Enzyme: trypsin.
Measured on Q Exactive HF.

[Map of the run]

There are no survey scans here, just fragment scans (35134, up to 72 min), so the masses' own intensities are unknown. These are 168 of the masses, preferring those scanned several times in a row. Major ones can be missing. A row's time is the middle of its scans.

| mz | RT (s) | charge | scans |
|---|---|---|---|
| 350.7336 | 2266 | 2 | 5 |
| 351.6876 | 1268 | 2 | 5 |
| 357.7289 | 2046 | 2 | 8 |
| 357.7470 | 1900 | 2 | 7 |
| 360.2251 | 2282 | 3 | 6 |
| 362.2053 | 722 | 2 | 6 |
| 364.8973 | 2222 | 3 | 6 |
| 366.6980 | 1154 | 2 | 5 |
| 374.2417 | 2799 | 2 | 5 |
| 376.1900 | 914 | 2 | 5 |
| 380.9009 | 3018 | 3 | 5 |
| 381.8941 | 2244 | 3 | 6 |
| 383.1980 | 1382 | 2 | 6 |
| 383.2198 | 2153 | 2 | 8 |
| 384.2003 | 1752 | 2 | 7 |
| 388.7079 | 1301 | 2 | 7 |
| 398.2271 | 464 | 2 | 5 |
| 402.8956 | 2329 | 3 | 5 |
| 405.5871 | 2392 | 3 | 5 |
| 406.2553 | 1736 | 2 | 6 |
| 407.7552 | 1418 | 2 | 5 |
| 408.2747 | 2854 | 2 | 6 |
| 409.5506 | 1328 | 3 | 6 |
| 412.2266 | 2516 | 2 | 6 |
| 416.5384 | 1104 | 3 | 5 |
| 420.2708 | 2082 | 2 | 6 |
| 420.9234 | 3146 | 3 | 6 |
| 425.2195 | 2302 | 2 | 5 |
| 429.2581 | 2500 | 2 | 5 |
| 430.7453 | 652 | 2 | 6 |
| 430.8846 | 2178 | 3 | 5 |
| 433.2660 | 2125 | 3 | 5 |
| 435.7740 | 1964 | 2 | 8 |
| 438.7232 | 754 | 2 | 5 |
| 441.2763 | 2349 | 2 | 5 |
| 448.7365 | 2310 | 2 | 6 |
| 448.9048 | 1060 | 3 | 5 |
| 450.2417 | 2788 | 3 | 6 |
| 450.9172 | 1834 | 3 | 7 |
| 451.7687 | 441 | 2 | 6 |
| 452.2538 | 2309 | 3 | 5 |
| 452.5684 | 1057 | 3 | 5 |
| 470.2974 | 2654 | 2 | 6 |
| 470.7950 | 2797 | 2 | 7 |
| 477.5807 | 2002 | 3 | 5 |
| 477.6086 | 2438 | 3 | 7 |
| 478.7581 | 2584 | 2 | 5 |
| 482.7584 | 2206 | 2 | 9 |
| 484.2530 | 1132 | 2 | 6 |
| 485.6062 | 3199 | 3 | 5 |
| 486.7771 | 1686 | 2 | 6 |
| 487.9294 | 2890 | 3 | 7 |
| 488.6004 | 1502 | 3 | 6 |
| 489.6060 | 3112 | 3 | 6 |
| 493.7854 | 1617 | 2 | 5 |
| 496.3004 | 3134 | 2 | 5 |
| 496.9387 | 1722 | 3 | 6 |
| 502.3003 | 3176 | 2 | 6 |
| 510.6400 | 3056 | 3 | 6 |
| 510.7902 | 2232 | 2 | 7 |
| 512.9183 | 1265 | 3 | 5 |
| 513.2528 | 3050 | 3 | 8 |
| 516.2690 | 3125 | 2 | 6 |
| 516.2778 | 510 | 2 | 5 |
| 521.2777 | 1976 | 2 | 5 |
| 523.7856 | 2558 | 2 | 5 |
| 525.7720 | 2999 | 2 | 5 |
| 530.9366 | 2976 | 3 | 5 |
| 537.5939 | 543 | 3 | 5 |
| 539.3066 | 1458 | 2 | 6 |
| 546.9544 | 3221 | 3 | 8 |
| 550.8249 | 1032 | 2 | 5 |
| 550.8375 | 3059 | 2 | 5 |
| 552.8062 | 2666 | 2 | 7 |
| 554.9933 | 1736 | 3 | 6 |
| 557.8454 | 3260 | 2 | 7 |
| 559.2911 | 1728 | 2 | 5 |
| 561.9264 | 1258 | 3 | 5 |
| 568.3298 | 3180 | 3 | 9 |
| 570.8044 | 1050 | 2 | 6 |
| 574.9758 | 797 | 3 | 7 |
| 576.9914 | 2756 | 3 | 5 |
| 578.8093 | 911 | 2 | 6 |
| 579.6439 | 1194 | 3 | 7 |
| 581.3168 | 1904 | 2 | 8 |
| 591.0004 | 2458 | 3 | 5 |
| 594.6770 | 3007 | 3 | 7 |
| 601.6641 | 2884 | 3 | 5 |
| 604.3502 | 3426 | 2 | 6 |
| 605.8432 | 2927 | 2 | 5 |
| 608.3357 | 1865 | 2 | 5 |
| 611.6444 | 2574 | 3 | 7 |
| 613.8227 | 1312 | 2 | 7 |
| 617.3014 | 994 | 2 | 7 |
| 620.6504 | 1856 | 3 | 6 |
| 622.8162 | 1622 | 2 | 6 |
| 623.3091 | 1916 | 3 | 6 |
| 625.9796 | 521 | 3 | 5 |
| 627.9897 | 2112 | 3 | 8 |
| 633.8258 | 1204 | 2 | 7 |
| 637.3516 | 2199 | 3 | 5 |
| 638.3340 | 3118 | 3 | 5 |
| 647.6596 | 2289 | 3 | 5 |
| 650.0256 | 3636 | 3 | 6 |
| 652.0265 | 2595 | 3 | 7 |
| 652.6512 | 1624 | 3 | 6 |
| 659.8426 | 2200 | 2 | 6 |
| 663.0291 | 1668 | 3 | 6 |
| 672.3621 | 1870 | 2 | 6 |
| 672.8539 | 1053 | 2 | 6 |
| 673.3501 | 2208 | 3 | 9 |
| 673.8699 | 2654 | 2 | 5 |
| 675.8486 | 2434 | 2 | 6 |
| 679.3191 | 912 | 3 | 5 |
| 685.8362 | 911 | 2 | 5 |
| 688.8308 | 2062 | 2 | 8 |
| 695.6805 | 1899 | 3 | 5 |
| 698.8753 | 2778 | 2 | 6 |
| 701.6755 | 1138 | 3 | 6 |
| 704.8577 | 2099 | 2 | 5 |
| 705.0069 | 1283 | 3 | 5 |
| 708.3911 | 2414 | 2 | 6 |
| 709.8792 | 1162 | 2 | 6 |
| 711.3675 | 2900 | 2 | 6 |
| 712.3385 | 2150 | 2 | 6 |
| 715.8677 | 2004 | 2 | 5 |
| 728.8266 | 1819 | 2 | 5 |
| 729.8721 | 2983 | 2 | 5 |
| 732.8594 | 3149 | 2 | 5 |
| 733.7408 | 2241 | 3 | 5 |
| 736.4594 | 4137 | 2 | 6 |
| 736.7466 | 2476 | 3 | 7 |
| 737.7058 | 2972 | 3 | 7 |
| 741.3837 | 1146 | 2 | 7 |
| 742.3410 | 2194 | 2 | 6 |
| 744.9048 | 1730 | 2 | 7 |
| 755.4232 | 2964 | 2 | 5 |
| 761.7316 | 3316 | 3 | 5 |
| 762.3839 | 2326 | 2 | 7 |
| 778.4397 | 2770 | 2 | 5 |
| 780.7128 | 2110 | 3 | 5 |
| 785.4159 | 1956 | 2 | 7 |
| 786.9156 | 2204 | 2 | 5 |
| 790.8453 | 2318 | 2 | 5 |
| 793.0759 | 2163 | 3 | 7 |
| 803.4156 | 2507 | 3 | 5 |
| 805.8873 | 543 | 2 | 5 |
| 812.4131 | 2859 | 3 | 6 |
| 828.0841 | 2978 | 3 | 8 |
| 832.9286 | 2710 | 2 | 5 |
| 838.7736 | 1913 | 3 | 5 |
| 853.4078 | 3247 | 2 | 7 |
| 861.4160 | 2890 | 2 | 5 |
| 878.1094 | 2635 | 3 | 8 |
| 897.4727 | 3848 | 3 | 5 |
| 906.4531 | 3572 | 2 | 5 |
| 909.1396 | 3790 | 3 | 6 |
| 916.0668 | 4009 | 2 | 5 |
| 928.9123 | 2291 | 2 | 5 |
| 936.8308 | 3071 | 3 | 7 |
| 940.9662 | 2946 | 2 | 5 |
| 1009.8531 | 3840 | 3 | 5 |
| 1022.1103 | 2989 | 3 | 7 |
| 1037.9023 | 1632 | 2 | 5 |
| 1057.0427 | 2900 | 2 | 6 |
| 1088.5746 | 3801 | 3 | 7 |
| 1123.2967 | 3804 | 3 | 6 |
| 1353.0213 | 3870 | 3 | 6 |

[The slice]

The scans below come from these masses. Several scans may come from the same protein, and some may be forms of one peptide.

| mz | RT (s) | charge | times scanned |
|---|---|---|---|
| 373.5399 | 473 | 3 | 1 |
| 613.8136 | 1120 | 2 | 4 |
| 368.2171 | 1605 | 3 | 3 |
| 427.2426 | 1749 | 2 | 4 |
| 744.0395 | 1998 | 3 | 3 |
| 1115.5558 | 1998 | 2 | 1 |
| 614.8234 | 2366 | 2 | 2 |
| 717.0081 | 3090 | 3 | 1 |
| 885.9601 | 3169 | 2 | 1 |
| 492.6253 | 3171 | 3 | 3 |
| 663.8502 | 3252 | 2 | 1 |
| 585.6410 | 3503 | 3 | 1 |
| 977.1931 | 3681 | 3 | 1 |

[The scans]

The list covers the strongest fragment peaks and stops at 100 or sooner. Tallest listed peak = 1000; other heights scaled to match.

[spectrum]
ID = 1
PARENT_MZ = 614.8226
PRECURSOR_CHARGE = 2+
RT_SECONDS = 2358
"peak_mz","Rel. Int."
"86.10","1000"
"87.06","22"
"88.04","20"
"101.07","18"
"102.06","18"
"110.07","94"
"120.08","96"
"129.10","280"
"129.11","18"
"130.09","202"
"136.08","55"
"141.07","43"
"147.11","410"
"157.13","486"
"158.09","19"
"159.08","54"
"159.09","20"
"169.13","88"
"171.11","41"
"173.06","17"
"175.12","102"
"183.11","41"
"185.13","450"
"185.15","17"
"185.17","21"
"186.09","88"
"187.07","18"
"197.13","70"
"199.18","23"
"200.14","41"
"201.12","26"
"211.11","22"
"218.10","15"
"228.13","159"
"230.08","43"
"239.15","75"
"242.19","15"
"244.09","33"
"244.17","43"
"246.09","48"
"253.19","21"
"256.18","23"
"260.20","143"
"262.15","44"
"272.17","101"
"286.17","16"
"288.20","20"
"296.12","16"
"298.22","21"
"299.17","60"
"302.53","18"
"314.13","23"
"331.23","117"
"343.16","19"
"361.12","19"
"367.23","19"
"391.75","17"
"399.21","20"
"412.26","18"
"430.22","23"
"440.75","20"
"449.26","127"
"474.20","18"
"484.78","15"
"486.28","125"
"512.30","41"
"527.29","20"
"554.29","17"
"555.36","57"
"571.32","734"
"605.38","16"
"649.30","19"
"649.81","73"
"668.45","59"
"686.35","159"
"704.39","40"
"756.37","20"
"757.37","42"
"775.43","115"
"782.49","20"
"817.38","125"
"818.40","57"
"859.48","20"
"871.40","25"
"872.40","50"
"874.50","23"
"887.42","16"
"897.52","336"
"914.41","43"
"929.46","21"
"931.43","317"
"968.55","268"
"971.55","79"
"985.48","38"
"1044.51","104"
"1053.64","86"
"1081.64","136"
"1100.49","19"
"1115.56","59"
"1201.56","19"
Assignments:
| m/z | ion |
|---|---|
| 175.12 | y1 +R |
| 272.17 | y2 +P |
| 571.32 | y5 +PTT |
| 286.17 | y5^2 |
| 686.35 | y6 +D |
| 817.38 | y7 +M |
| 931.43 | y8 +N |
| 1044.51 | y9 +I |
| 1115.56 | y10 +A |
| 185.13 | b2 +IA |
| 298.22 | b3 +I |
| 412.26 | b4 +N |
| 158.09 | y1-NH3 |
| 554.29 | y5-NH3 |
| 914.41 | y8-NH3 |
| 157.13 | a2 |
| 200.14 | internal IN-CO |
| 218.10 | internal NM-CO |
| 228.13 | internal IN |
| 246.09 | internal NM |
| 296.12 | internal DPT-H2O |
| 299.17 | internal AIN |
| 314.13 | internal DPT |
| 361.12 | internal NMD |
| 474.20 | internal INMD |
| 86.10 | immonium L/I |
| 87.06 | immonium N |
| 88.04 | immonium D |
| 129.11 | immonium R |
Top candidate: IAINMDPTTPR 99%
Another precursor seems to contribute: VRISVLNDALK, charge 2, m/z 614.38; its peaks: y1 147.11, b2 256.18, y2 260.20, y3 331.23, b5 555.36, b6 668.45, b8 897.52, b9 968.55, b10 1081.64

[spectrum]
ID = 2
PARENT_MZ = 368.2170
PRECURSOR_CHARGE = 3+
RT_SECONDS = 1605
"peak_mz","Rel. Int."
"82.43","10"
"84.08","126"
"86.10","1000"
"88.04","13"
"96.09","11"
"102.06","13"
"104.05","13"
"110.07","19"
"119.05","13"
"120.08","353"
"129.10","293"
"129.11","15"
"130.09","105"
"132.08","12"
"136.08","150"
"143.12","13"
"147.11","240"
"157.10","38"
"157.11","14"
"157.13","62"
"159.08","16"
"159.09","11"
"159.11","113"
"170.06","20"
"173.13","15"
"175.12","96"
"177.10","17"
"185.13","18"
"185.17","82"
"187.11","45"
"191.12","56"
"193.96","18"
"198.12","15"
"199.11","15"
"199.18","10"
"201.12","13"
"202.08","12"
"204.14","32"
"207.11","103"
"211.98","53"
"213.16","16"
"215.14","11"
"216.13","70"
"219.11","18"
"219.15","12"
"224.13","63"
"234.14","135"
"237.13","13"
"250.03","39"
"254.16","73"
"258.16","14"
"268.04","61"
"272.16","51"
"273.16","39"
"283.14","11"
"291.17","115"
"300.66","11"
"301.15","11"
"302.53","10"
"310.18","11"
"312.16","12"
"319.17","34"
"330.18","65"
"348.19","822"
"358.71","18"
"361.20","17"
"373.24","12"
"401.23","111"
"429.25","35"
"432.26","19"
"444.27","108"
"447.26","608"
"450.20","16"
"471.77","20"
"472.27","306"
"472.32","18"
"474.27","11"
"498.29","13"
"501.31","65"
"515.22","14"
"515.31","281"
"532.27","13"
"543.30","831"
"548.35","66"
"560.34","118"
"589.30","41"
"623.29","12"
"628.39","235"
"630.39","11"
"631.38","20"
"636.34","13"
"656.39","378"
Assignments:
| m/z | ion |
|---|---|
| 147.11 | y1 +K |
| 234.14 | y2 +S |
| 291.17 | y3 +G |
| 348.19 | y4 +G |
| 447.26 | y5 +V |
| 224.13 | y5^2 |
| 560.34 | y6 +I |
| 631.38 | y7 +A |
| 254.16 | b2 +RP |
| 401.23 | b3 +F |
| 472.27 | b4 +A |
| 543.30 | b5 +A |
| 272.16 | b5^2 |
| 656.39 | b6 +I |
| 129.10 | y1-H2O |
| 130.09 | y1-NH3 |
| 216.13 | y2-H2O |
| 273.16 | y3-H2O |
| 330.18 | y4-H2O |
| 429.25 | y5-H2O |
| 237.13 | b2-NH3 |
| 129.11 | a1 |
| 373.24 | a3 |
| 444.27 | a4 |
| 515.31 | a5 |
| 628.39 | a6 |
| 157.10 | internal VG |
| 157.13 | internal AI-CO |
| 185.13 | internal AI |
| 185.17 | internal IV-CO |
| 191.12 | internal FA-CO |
| 202.08 | internal GGS |
| 213.16 | internal IV |
| 219.11 | internal FA |
| 301.15 | internal VGGS |
| 84.08 | immonium K-NH3 |
| 86.10 | immonium L/I |
| 120.08 | immonium F |
Top candidate: RPFAAIVGGSK 99%

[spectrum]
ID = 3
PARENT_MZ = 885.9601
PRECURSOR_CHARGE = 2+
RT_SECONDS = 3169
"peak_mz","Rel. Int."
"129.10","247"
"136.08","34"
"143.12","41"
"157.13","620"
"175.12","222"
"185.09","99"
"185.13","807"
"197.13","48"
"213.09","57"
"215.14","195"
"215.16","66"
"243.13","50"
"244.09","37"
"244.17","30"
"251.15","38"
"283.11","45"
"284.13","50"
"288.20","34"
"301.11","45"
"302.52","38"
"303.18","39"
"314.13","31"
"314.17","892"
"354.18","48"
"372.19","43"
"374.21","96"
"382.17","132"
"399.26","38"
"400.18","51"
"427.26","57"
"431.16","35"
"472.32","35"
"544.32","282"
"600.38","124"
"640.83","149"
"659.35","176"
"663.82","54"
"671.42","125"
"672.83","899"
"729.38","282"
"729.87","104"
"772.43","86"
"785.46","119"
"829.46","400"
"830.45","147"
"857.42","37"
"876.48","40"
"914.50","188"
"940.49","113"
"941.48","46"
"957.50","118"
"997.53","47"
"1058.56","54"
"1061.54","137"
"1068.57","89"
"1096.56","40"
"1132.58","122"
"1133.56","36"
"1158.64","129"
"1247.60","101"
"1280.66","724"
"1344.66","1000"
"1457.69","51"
Assignments:
| m/z | ion |
|---|---|
| 175.12 | y1 +R |
| 288.20 | y2 +I |
| 472.32 | y4 +AL |
| 600.38 | y6 +GA |
| 671.42 | y7 +A |
| 785.46 | y8 +N |
| 914.50 | y9 +E |
| 1061.54 | y10 +M[+15.9949] |
| 1132.58 | y11 +A |
| 1247.60 | y12 +N[+0.9840] |
| 1344.66 | y13 +P |
| 672.83 | y13^2 |
| 729.38 | y14^2 +L |
| 185.13 | b2 +AI |
| 314.17 | b3 +E |
| 427.26 | b4 +L |
| 997.53 | y10-CH4SO |
| 1068.57 | y11-CH4SO |
| 1280.66 | y13-CH4SO |
| 640.83 | y13-CH4SO^2 |
| 663.82 | y13-H2O^2 |
| 157.13 | a2 |
| 399.26 | a4 |
| 185.09 | internal PN[+0.9840]-CO |
| 213.09 | internal PN[+0.9840] |
| 243.13 | internal IE |
| 244.09 | internal EN |
| 284.13 | internal PN[+0.9840]A |
| 431.16 | internal PN[+0.9840]AM[+15.9949] |
Top candidate: AIELPN[+0.9840]AM[+15.9949]ENAGAALIR 99%

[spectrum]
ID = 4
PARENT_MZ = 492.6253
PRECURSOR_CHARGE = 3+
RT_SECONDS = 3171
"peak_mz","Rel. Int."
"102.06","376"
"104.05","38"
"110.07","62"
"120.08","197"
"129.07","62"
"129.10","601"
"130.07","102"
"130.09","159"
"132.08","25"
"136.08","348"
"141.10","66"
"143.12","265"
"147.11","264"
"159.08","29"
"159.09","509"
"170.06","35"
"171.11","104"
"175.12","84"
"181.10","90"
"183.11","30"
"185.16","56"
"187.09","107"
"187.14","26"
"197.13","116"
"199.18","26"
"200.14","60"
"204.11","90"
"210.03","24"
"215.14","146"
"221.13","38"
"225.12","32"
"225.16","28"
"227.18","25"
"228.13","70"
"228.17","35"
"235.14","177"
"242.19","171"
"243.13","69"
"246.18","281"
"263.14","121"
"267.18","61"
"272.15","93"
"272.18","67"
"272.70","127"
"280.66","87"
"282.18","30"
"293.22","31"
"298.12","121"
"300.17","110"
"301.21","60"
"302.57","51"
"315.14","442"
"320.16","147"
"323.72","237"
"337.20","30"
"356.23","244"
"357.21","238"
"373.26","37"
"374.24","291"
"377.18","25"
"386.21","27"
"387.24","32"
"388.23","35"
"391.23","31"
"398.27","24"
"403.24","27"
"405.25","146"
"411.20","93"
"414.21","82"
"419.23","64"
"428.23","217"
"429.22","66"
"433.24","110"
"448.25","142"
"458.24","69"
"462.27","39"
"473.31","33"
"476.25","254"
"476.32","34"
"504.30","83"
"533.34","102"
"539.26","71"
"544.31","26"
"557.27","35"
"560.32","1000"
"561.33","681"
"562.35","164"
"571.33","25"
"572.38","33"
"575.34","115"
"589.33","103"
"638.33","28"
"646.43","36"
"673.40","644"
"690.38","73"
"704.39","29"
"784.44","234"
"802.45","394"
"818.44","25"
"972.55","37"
Assignments:
| m/z | ion |
|---|---|
| 147.11 | y1 +K |
| 246.18 | y2 +V |
| 374.24 | y3 +Q |
| 560.32 | y4 +W |
| 280.66 | y4^2 |
| 673.40 | y5 +L |
| 337.20 | y5^2 |
| 802.45 | y6 +E |
| 972.55 | y8 +GL |
| 242.19 | b2 +LK |
| 405.25 | b3 +Y |
| 561.33 | b5 +VG |
| 129.10 | y1-H2O |
| 130.09 | y1-NH3 |
| 228.17 | y2-H2O |
| 356.23 | y3-H2O |
| 357.21 | y3-NH3 |
| 272.15 | y4-NH3^2 |
| 784.44 | y6-H2O |
| 225.16 | b2-NH3 |
| 387.24 | b3-H2O |
| 544.31 | b5-NH3 |
| 533.34 | a5 |
| 143.12 | internal GL-CO |
| 171.11 | internal GL |
| 200.14 | internal QV-CO |
| 215.14 | internal LE-CO |
| 225.12 | internal LE-H2O |
| 228.13 | internal QV |
| 235.14 | internal YV-CO |
| 243.13 | internal LE |
| 263.14 | internal YV |
| 315.14 | internal WQ |
| 320.16 | internal YVG |
| 391.23 | internal KYV |
| 414.21 | internal WQV |
| 428.23 | internal LWQ |
| 433.24 | internal YVGL |
| 448.25 | internal KYVG |
| 102.06 | immonium E |
| 136.08 | immonium Y |
| 159.09 | immonium W |
Top candidate: LKYVGLELWQVK 99%

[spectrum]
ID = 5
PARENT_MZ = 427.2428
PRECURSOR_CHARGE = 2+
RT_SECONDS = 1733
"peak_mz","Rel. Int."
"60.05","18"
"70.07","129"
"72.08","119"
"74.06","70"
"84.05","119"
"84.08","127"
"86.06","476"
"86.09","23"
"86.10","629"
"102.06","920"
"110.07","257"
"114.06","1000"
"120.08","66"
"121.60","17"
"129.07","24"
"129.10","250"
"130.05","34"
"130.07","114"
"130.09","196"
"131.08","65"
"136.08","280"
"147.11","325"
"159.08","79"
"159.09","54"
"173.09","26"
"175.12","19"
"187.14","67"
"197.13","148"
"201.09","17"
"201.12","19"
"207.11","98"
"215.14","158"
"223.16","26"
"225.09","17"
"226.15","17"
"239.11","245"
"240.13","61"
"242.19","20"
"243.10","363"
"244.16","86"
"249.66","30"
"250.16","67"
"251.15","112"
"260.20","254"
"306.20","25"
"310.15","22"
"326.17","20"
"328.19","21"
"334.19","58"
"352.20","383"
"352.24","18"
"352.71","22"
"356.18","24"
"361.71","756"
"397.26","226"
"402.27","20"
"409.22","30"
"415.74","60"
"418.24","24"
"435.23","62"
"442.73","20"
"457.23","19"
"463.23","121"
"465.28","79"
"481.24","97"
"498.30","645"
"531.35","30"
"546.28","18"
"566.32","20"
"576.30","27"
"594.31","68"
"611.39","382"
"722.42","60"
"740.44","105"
Assignments:
| m/z | ion |
|---|---|
| 147.11 | y1 +K |
| 260.20 | y2 +I |
| 397.26 | y3 +H |
| 498.30 | y4 +T |
| 249.66 | y4^2 |
| 611.39 | y5 +I |
| 306.20 | y5^2 |
| 740.44 | y6 +E |
| 114.06 | b1 +[+42.0106]-A |
| 243.10 | b2 +E |
| 356.18 | b3 +I |
| 457.23 | b4 +T |
| 129.10 | y1-H2O |
| 130.09 | y1-NH3 |
| 242.19 | y2-H2O |
| 722.42 | y6-H2O |
| 361.71 | y6-H2O^2 |
| 225.09 | b2-H2O |
| 86.06 | a1 |
| 328.19 | a3 |
| 418.24 | precursor-H2O^2 |
| 187.14 | internal IT-CO |
| 197.13 | internal IT-H2O |
| 215.14 | internal IT |
| 223.16 | internal HI-CO |
| 239.11 | internal TH |
| 251.15 | internal HI |
| 334.19 | internal ITH-H2O |
| 352.20 | internal ITH |
| 465.28 | internal ITHI |
| 481.24 | internal EITH |
| 74.06 | immonium T |
| 84.05 | immonium E-H2O |
| 84.08 | immonium K-NH3 |
| 86.10 | immonium L/I |
| 102.06 | immonium E |
| 110.07 | immonium H |
Top candidate: [+42.0106]-AEITHIK 99%

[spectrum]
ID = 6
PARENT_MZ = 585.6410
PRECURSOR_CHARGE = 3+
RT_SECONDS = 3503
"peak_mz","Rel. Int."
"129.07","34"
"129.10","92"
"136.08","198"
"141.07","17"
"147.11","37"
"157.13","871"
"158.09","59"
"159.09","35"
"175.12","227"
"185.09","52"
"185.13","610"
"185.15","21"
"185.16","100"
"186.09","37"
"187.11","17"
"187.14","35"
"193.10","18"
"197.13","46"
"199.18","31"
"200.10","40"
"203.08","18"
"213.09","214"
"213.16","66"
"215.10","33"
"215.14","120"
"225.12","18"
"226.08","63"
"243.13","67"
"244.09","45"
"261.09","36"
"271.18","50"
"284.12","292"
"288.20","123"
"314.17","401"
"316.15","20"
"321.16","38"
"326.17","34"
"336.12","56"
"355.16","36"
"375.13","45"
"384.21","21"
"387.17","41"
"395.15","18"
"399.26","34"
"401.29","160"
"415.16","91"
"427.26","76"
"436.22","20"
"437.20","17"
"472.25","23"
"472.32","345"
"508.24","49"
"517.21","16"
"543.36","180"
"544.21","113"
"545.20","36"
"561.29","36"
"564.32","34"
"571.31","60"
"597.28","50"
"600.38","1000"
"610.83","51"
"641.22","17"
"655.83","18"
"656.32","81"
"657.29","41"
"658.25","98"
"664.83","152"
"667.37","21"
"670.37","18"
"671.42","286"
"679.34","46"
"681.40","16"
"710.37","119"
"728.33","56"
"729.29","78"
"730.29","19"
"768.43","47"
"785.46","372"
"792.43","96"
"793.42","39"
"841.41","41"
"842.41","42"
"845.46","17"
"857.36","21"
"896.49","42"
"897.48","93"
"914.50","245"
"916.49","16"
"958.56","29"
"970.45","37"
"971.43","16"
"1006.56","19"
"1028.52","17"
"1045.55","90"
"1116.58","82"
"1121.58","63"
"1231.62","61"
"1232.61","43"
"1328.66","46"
Compared with scan 3, this peptide measures about 16.00 Da lighter. Shared peaks include scan 3's b4, y1, y2, y4, y6, y7, y8 and y9. Moved by the same mass, divided by the ion's charge: that scan's y10 to 1045.55, y11 to 1116.58, y13 to 1328.66, y13^2 to 664.83.
Assignments:
| m/z | ion |
|---|---|
| 175.12 | y1 +R |
| 288.20 | y2 +I |
| 401.29 | y3 +L |
| 472.32 | y4 +A |
| 543.36 | y5 +A |
| 600.38 | y6 +G |
| 671.42 | y7 +A |
| 785.46 | y8 +N |
| 914.50 | y9 +E |
| 1045.55 | y10 +M |
| 1116.58 | y11 +A |
| 1328.66 | y13 +PN[+0.9840] |
| 664.83 | y13^2 |
| 185.13 | b2 +AI |
| 314.17 | b3 +E |
| 427.26 | b4 +L |
| 710.37 | b7 +PN[+0.9840]A |
| 841.41 | b8 +M |
| 970.45 | b9 +E |
| 158.09 | y1-NH3 |
| 271.18 | y2-NH3 |
| 768.43 | y8-NH3 |
| 896.49 | y9-H2O |
| 897.48 | y9-NH3 |
| 1028.52 | y10-NH3 |
| 655.83 | y13-H2O^2 |
| 656.32 | y13-NH3^2 |
| 157.13 | a2 |
| 399.26 | a4 |
| 129.07 | internal AG |
| 185.09 | internal PN[+0.9840]-CO |
| 186.09 | internal NA |
| 200.10 | internal AGA |
| 203.08 | internal AM |
| 213.09 | internal PN[+0.9840] |
| 215.14 | internal IE-CO |
| 225.12 | internal IE-H2O |
| 226.08 | internal EN-H2O |
| 243.13 | internal IE |
| 244.09 | internal EN |
| 261.09 | internal ME |
| 284.12 | internal PN[+0.9840]A |
| 326.17 | internal LPN[+0.9840] |
| 375.13 | internal MEN |
| 415.16 | internal PN[+0.9840]AM |
| 544.21 | internal PN[+0.9840]AME |
| 658.25 | internal PN[+0.9840]AMEN |
| 842.41 | b8+i |
Top candidate: AIELPN[+0.9840]AMENAGAALIR 98%

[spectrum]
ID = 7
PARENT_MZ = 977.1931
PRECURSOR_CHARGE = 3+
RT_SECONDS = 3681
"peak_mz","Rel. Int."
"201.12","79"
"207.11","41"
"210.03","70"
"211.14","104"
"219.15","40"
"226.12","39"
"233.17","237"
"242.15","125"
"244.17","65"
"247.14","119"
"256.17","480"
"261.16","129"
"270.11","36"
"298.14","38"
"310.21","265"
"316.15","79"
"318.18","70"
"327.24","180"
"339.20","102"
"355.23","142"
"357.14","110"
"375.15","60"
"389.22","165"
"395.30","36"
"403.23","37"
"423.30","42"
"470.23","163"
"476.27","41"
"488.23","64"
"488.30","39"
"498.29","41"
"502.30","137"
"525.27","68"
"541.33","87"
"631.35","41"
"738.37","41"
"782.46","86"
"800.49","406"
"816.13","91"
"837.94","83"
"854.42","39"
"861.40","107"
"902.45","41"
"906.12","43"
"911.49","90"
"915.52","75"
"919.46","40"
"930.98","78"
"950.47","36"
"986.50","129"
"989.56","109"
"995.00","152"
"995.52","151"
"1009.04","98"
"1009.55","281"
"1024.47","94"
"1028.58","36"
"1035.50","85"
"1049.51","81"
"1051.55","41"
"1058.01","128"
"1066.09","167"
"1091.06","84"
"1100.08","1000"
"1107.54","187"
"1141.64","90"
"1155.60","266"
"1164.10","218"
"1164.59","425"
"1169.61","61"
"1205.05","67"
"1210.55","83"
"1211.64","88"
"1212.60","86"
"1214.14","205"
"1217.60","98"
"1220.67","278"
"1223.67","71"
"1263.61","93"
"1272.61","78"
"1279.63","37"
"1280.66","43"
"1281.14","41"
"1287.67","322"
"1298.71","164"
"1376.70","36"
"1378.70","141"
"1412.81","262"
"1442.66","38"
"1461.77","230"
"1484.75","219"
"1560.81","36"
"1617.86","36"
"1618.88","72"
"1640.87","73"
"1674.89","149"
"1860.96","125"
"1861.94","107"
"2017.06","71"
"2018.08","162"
Assignments:
| m/z | ion |
|---|---|
| 782.46 | y6 |
| 911.49 | y7 +E |
| 1298.71 | y11 |
| 1461.77 | y12 +Y |
| 1560.81 | y13 +V |
| 1617.86 | y14 +G |
| 1674.89 | y15 +G |
| 837.94 | y15^2 |
| 902.45 | y16^2 +E |
| 1860.96 | y17 +G |
| 930.98 | y17^2 |
| 995.00 | y18^2 +Q |
| 1051.55 | y19^2 +I |
| 1100.08 | y20^2 +P |
| 1164.59 | y21^2 +E |
| 1214.14 | y22^2 +V |
| 1287.67 | y23^2 +F |
| 256.17 | b3 +IAA |
| 355.23 | b4 +V |
| 502.30 | b5 +F |
| 2018.08 | b20 |
| 1009.55 | b20^2 |
| 986.50 | y18-NH3^2 |
| 1091.06 | y20-H2O^2 |
| 1155.60 | y21-H2O^2 |
| 327.24 | a4 |
| 211.14 | internal PI |
| 219.15 | internal VF-CO |
| 233.17 | internal FL-CO |
| 242.15 | internal IQ |
| 247.14 | internal VF |
| 261.16 | internal FL |
| 318.18 | internal AVF |
| 339.20 | internal PIQ |
| 389.22 | internal AAVF |
| 525.27 | internal PIQGE |
Top candidate: IAAVFVEPIQGEGGVYSATKEFLYALR at M+1 99%

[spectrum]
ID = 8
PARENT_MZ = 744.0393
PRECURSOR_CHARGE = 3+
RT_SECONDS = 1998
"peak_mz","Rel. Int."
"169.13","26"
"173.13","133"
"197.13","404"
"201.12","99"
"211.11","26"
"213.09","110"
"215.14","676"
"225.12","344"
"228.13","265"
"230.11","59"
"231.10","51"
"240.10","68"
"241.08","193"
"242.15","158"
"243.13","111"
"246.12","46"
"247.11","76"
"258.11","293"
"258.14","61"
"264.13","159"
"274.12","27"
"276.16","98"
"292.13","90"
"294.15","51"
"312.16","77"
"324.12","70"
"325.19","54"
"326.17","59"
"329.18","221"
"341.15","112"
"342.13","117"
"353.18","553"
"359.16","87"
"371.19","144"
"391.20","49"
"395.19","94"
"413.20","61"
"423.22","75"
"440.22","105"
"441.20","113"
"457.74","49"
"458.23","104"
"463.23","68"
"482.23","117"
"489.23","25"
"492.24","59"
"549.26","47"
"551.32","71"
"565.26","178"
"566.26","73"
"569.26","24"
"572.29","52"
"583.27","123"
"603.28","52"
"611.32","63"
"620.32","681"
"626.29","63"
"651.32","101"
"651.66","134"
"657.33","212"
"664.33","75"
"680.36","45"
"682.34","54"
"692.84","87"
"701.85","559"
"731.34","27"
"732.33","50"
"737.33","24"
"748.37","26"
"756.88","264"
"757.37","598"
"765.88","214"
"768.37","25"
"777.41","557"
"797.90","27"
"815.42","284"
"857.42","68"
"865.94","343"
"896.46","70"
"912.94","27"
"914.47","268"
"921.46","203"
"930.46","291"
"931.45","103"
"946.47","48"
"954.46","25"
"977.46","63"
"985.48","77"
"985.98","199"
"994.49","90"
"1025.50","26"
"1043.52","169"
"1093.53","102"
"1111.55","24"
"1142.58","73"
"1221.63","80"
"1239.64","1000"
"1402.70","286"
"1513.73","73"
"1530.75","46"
Assignments:
| m/z | ion |
|---|---|
| 276.16 | y2 +EK |
| 423.22 | y3 +F |
| 551.32 | y4 +K |
| 680.36 | y5 +E |
| 777.41 | y6 +P |
| 914.47 | y7 +H |
| 457.74 | y7^2 |
| 1043.52 | y8 +E |
| 1142.58 | y9 +V |
| 1239.64 | y10 +P |
| 620.32 | y10^2 |
| 1402.70 | y11 +Y |
| 701.85 | y11^2 |
| 1530.75 | y12 +Q |
| 765.88 | y12^2 |
| 815.42 | y13^2 +V |
| 865.94 | y14^2 +T |
| 930.46 | y15^2 +E |
| 994.49 | y16^2 +Q |
| 243.13 | b2 +EL |
| 371.19 | b3 +Q |
| 258.14 | y2-H2O |
| 896.46 | y7-H2O |
| 1025.50 | y8-H2O |
| 1221.63 | y10-H2O |
| 611.32 | y10-H2O^2 |
| 692.84 | y11-H2O^2 |
| 1513.73 | y12-NH3 |
| 756.88 | y12-H2O^2 |
| 757.37 | y12-NH3^2 |
| 857.42 | y14-NH3^2 |
| 921.46 | y15-H2O^2 |
| 985.48 | y16-H2O^2 |
| 985.98 | y16-NH3^2 |
| 225.12 | b2-H2O |
| 353.18 | b3-H2O |
| 482.23 | b4-H2O |
| 583.27 | b5-H2O |
| 682.34 | b6-H2O |
| 215.14 | a2 |
| 169.13 | internal PV-CO |
| 173.13 | internal TV-CO |
| 197.13 | internal PV |
| 201.12 | internal TV |
| 213.09 | internal ET-H2O |
| 228.13 | internal VQ |
| 230.11 | internal QE-CO |
| 231.10 | internal ET |
| 240.10 | internal QE-H2O |
| 242.15 | internal LQ |
| 258.11 | internal QE |
| 264.13 | internal QY-CO |
| 292.13 | internal QY |
| 326.17 | internal PVE |
| 329.18 | internal TVQ |
| 341.15 | internal QET-H2O |
| 359.16 | internal QET |
| 391.20 | internal VQY |
| 463.23 | internal PVEH |
| 489.23 | internal YPVE |
| 492.24 | internal TVQY |
Top candidate: ELQETVQYPVEHPEKFEK 99%

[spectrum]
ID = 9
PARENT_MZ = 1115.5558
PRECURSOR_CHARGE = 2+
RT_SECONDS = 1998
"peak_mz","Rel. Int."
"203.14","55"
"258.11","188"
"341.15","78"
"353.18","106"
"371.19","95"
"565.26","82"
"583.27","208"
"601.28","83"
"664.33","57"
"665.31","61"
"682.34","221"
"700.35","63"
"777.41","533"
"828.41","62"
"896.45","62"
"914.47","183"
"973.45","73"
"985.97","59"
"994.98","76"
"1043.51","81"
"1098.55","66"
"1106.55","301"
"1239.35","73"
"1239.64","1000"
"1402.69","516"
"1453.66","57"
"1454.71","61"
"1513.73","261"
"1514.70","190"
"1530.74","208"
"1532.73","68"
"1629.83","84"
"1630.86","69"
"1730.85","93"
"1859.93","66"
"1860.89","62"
Same neutral mass as scan 8, in a different charge state and at about the same time. Recurring here: scan 8's b3, y6, y7, y8, y10, y11 and y12.
Assignments:
| m/z | ion |
|---|---|
| 777.41 | y6 |
| 914.47 | y7 +H |
| 1043.51 | y8 +E |
| 1239.64 | y10 +PV |
| 1402.69 | y11 +Y |
| 1530.74 | y12 +Q |
| 1629.83 | y13 +V |
| 1730.85 | y14 +T |
| 1859.93 | y15 +E |
| 371.19 | b3 +ELQ |
| 601.28 | b5 +ET |
| 700.35 | b6 +V |
| 828.41 | b7 +Q |
| 896.45 | y7-H2O |
| 1513.73 | y12-NH3 |
| 985.97 | y16-NH3^2 |
| 353.18 | b3-H2O |
| 583.27 | b5-H2O |
| 682.34 | b6-H2O |
| 973.45 | b8-H2O |
| 1532.73 | b13-H2O |
| 1106.55 | precursor-H2O^2 |
| 258.11 | internal QE |
Top candidate: ELQETVQYPVEHPEKFEK 99%

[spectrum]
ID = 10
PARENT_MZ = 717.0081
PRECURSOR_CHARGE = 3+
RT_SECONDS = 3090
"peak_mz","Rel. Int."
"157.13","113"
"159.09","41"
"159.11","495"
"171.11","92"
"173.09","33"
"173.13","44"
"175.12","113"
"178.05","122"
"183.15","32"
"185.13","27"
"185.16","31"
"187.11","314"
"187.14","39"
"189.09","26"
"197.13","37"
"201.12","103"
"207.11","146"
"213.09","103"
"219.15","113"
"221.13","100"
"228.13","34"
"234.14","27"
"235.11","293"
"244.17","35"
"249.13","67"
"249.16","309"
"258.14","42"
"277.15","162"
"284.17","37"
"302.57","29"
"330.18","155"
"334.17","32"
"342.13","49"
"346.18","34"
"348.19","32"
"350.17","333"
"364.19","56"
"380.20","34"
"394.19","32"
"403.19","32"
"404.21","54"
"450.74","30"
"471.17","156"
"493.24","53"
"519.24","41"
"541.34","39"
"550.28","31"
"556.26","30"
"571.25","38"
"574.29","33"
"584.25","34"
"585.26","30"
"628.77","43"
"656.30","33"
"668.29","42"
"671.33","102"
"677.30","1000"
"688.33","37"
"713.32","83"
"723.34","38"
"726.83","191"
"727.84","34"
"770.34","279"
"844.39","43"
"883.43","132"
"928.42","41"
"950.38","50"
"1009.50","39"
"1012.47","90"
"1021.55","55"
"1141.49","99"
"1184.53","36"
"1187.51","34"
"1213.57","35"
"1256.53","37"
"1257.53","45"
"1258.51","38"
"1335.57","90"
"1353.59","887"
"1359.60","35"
Assignments:
| m/z | ion |
|---|---|
| 404.21 | y4 |
| 519.24 | y5 +D |
| 656.30 | y6 +H |
| 713.32 | y7 +G |
| 770.34 | y8 +G |
| 883.43 | y9 +I |
| 1012.47 | y10 +E |
| 1141.49 | y11 +E |
| 571.25 | y11^2 |
| 1256.53 | y12 +D |
| 628.77 | y12^2 |
| 1353.59 | y13 +P |
| 677.30 | y13^2 |
| 726.83 | y14^2 +V |
| 187.11 | b2 +SV |
| 350.17 | b3 +Y |
| 550.28 | b5 +LS |
| 258.14 | y2-H2O |
| 1335.57 | y13-H2O |
| 668.29 | y13-H2O^2 |
| 928.42 | b18-H2O^2 |
| 159.11 | a2 |
| 171.11 | internal IG |
| 173.13 | internal LS-CO |
| 197.13 | internal VP |
| 201.12 | internal LS |
| 207.11 | internal SF-CO |
| 213.09 | internal PD |
| 228.13 | internal IGG |
| 235.11 | internal SF |
| 249.16 | internal YL-CO |
| 277.15 | internal YL |
| 330.18 | internal LSF-H2O |
| 334.17 | internal SFV |
| 342.13 | internal PDE |
| 348.19 | internal LSF |
| 364.19 | internal YLS |
| 471.17 | internal PDEE |
| 584.25 | internal PDEEI |
| 1257.53 | y12+i |
Top candidate: SVYLSFVPDEEIGGHDGAEK 99%

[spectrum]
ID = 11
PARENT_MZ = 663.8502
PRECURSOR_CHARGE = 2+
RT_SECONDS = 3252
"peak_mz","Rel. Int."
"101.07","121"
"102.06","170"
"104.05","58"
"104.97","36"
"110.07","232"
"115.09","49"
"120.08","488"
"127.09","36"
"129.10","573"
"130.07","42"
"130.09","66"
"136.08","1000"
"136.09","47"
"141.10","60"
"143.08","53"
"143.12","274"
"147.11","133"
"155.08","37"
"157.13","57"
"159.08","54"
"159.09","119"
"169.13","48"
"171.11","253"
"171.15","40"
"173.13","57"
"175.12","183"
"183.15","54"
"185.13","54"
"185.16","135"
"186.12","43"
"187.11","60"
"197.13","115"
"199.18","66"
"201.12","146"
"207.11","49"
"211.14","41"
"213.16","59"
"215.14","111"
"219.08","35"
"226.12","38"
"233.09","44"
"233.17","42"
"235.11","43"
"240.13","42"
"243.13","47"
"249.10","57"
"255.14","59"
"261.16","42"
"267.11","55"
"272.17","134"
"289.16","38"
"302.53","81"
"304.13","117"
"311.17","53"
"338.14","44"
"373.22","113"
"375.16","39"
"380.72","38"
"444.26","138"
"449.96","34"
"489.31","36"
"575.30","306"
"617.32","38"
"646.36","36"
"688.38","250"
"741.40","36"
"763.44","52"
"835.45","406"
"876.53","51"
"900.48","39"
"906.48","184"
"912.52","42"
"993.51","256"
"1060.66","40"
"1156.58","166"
Assignments:
| m/z | ion |
|---|---|
| 175.12 | y1 +R |
| 272.17 | y2 +P |
| 373.22 | y3 +T |
| 444.26 | y4 +A |
| 575.30 | y5 +M |
| 688.38 | y6 +L |
| 835.45 | y7 +F |
| 906.48 | y8 +A |
| 993.51 | y9 +S |
| 1156.58 | y10 +Y |
| 171.11 | b2 +VA |
| 255.14 | y2-NH3 |
| 143.12 | a2 |
| 159.08 | internal SA |
| 207.11 | internal AY-CO |
| 233.17 | internal FL-CO |
| 235.11 | internal AY |
| 261.16 | internal FL |
| 304.13 | internal MAT |
| 104.05 | immonium M |
| 120.08 | immonium F |
| 136.08 | immonium Y |
Top candidate: VAYSAFLMATPR 99%

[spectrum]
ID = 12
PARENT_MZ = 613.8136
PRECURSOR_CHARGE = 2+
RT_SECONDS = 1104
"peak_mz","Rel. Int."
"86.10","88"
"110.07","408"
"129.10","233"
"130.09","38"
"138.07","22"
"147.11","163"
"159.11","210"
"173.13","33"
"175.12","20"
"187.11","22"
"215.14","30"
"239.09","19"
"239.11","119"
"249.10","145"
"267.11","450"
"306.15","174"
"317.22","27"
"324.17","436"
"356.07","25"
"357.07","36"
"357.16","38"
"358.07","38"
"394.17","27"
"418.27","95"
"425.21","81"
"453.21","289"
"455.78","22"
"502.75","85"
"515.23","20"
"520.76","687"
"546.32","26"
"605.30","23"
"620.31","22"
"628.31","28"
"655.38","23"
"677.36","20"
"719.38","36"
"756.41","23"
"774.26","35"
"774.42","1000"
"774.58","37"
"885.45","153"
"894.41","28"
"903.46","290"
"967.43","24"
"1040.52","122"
Assignments:
| m/z | ion |
|---|---|
| 147.11 | y1 +K |
| 317.22 | y3 +GL |
| 418.27 | y4 +T |
| 546.32 | y5 +Q |
| 677.36 | y6 +M |
| 774.42 | y7 +P |
| 903.46 | y8 +E |
| 1040.52 | y9 +H |
| 520.76 | y9^2 |
| 187.11 | b2 +SV |
| 324.17 | b3 +H |
| 453.21 | b4 +E |
| 967.43 | b9 |
| 129.10 | y1-H2O |
| 130.09 | y1-NH3 |
| 756.41 | y7-H2O |
| 885.45 | y8-H2O |
| 306.15 | b3-H2O |
| 159.11 | a2 |
| 425.21 | a4 |
| 605.30 | precursor-NH3^2 |
| 239.11 | internal HE-CO |
| 249.10 | internal HE-H2O |
| 267.11 | internal HE |
| 357.16 | internal PMQ |
| 515.23 | internal PMQTG |
| 86.10 | immonium L/I |
| 110.07 | immonium H |
Top candidate: SVHEPMQTGLK 99%

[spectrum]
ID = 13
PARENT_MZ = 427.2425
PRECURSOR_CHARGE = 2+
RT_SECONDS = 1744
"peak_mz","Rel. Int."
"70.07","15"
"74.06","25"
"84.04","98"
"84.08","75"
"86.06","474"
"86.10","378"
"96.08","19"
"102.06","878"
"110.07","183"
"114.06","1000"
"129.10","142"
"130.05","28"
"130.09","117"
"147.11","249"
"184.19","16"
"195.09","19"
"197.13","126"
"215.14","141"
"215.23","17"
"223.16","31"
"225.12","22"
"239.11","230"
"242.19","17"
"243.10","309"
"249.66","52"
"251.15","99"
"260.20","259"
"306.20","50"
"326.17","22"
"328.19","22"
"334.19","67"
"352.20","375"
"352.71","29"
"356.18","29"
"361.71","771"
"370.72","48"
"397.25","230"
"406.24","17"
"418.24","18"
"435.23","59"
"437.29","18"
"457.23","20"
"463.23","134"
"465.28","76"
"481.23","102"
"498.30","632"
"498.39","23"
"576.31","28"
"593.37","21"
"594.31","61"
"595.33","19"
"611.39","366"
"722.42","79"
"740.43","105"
The same precursor as scan 5 and at about the same time. Shared peaks include scan 5's y1, y2, y3, y4, y4^2, y5, y5^2 and y6.
Assignments:
| m/z | ion |
|---|---|
| 147.11 | y1 +K |
| 260.20 | y2 +I |
| 397.25 | y3 +H |
| 498.30 | y4 +T |
| 249.66 | y4^2 |
| 611.39 | y5 +I |
| 306.20 | y5^2 |
| 740.43 | y6 +E |
| 370.72 | y6^2 |
| 114.06 | b1 +[+42.0106]-A |
| 243.10 | b2 +E |
| 356.18 | b3 +I |
| 457.23 | b4 +T |
| 129.10 | y1-H2O |
| 130.09 | y1-NH3 |
| 242.19 | y2-H2O |
| 593.37 | y5-H2O |
| 722.42 | y6-H2O |
| 361.71 | y6-H2O^2 |
| 86.06 | a1 |
| 328.19 | a3 |
| 418.24 | precursor-H2O^2 |
| 197.13 | internal IT-H2O |
| 215.14 | internal IT |
| 223.16 | internal HI-CO |
| 239.11 | internal TH |
| 251.15 | internal HI |
| 334.19 | internal ITH-H2O |
| 352.20 | internal ITH |
| 465.28 | internal ITHI |
| 74.06 | immonium T |
| 84.04 | immonium E-H2O |
| 84.08 | immonium K-NH3 |
| 86.10 | immonium L/I |
| 102.06 | immonium E |
| 110.07 | immonium H |
Top candidate: [+42.0106]-AEITHIK 99%

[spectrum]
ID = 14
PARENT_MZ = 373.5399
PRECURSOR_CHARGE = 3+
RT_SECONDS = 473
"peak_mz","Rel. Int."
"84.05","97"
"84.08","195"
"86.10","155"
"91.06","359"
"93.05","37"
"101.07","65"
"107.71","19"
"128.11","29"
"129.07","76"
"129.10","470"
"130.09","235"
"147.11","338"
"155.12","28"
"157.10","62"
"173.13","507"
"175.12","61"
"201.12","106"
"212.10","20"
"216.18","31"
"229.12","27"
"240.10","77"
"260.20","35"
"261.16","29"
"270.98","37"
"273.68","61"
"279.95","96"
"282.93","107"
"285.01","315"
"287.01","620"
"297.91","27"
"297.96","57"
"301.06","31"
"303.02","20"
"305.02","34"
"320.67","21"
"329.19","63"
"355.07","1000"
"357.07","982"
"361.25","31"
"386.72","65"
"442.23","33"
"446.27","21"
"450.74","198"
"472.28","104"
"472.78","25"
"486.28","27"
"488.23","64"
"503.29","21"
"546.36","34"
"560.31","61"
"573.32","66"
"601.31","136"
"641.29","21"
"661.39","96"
Assignments:
| m/z | ion |
|---|---|
| 147.11 | y1 +K |
| 260.20 | y2 +I |
| 361.25 | y3 +T |
| 546.36 | y5 +GK |
| 273.68 | y5^2 |
| 661.39 | y6 +D |
| 201.12 | b2 +TV |
| 129.10 | y1-H2O |
| 130.09 | y1-NH3 |
| 386.72 | y7-NH3^2 |
| 450.74 | y8-H2O^2 |
| 173.13 | a2 |
| 84.05 | immonium E-H2O |
| 84.08 | immonium K-NH3 |
| 86.10 | immonium L/I |
| 101.07 | immonium Q |
Top candidate: TVEQDGKTIK 99%

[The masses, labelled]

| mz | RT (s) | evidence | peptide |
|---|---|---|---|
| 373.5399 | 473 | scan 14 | TVEQDGKTIK |
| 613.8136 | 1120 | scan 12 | SVHEPMQTGLK |
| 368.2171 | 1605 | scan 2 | RPFAAIVGGSK |
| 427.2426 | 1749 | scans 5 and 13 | [+42.0106]-AEITHIK |
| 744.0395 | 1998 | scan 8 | ELQETVQYPVEHPEKFEK |
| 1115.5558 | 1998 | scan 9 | ELQETVQYPVEHPEKFEK |
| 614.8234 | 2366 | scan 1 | IAINMDPTTPR |
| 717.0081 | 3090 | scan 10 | SVYLSFVPDEEIGGHDGAEK |
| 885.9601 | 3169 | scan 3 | AIELPN[+0.9840]AM[+15.9949]ENAGAALIR |
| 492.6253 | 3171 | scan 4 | LKYVGLELWQVK |
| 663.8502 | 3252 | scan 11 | VAYSAFLMATPR |
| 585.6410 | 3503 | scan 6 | AIELPN[+0.9840]AMENAGAALIR |
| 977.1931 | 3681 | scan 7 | IAAVFVEPIQGEGGVYSATKEFLYALR at M+1 |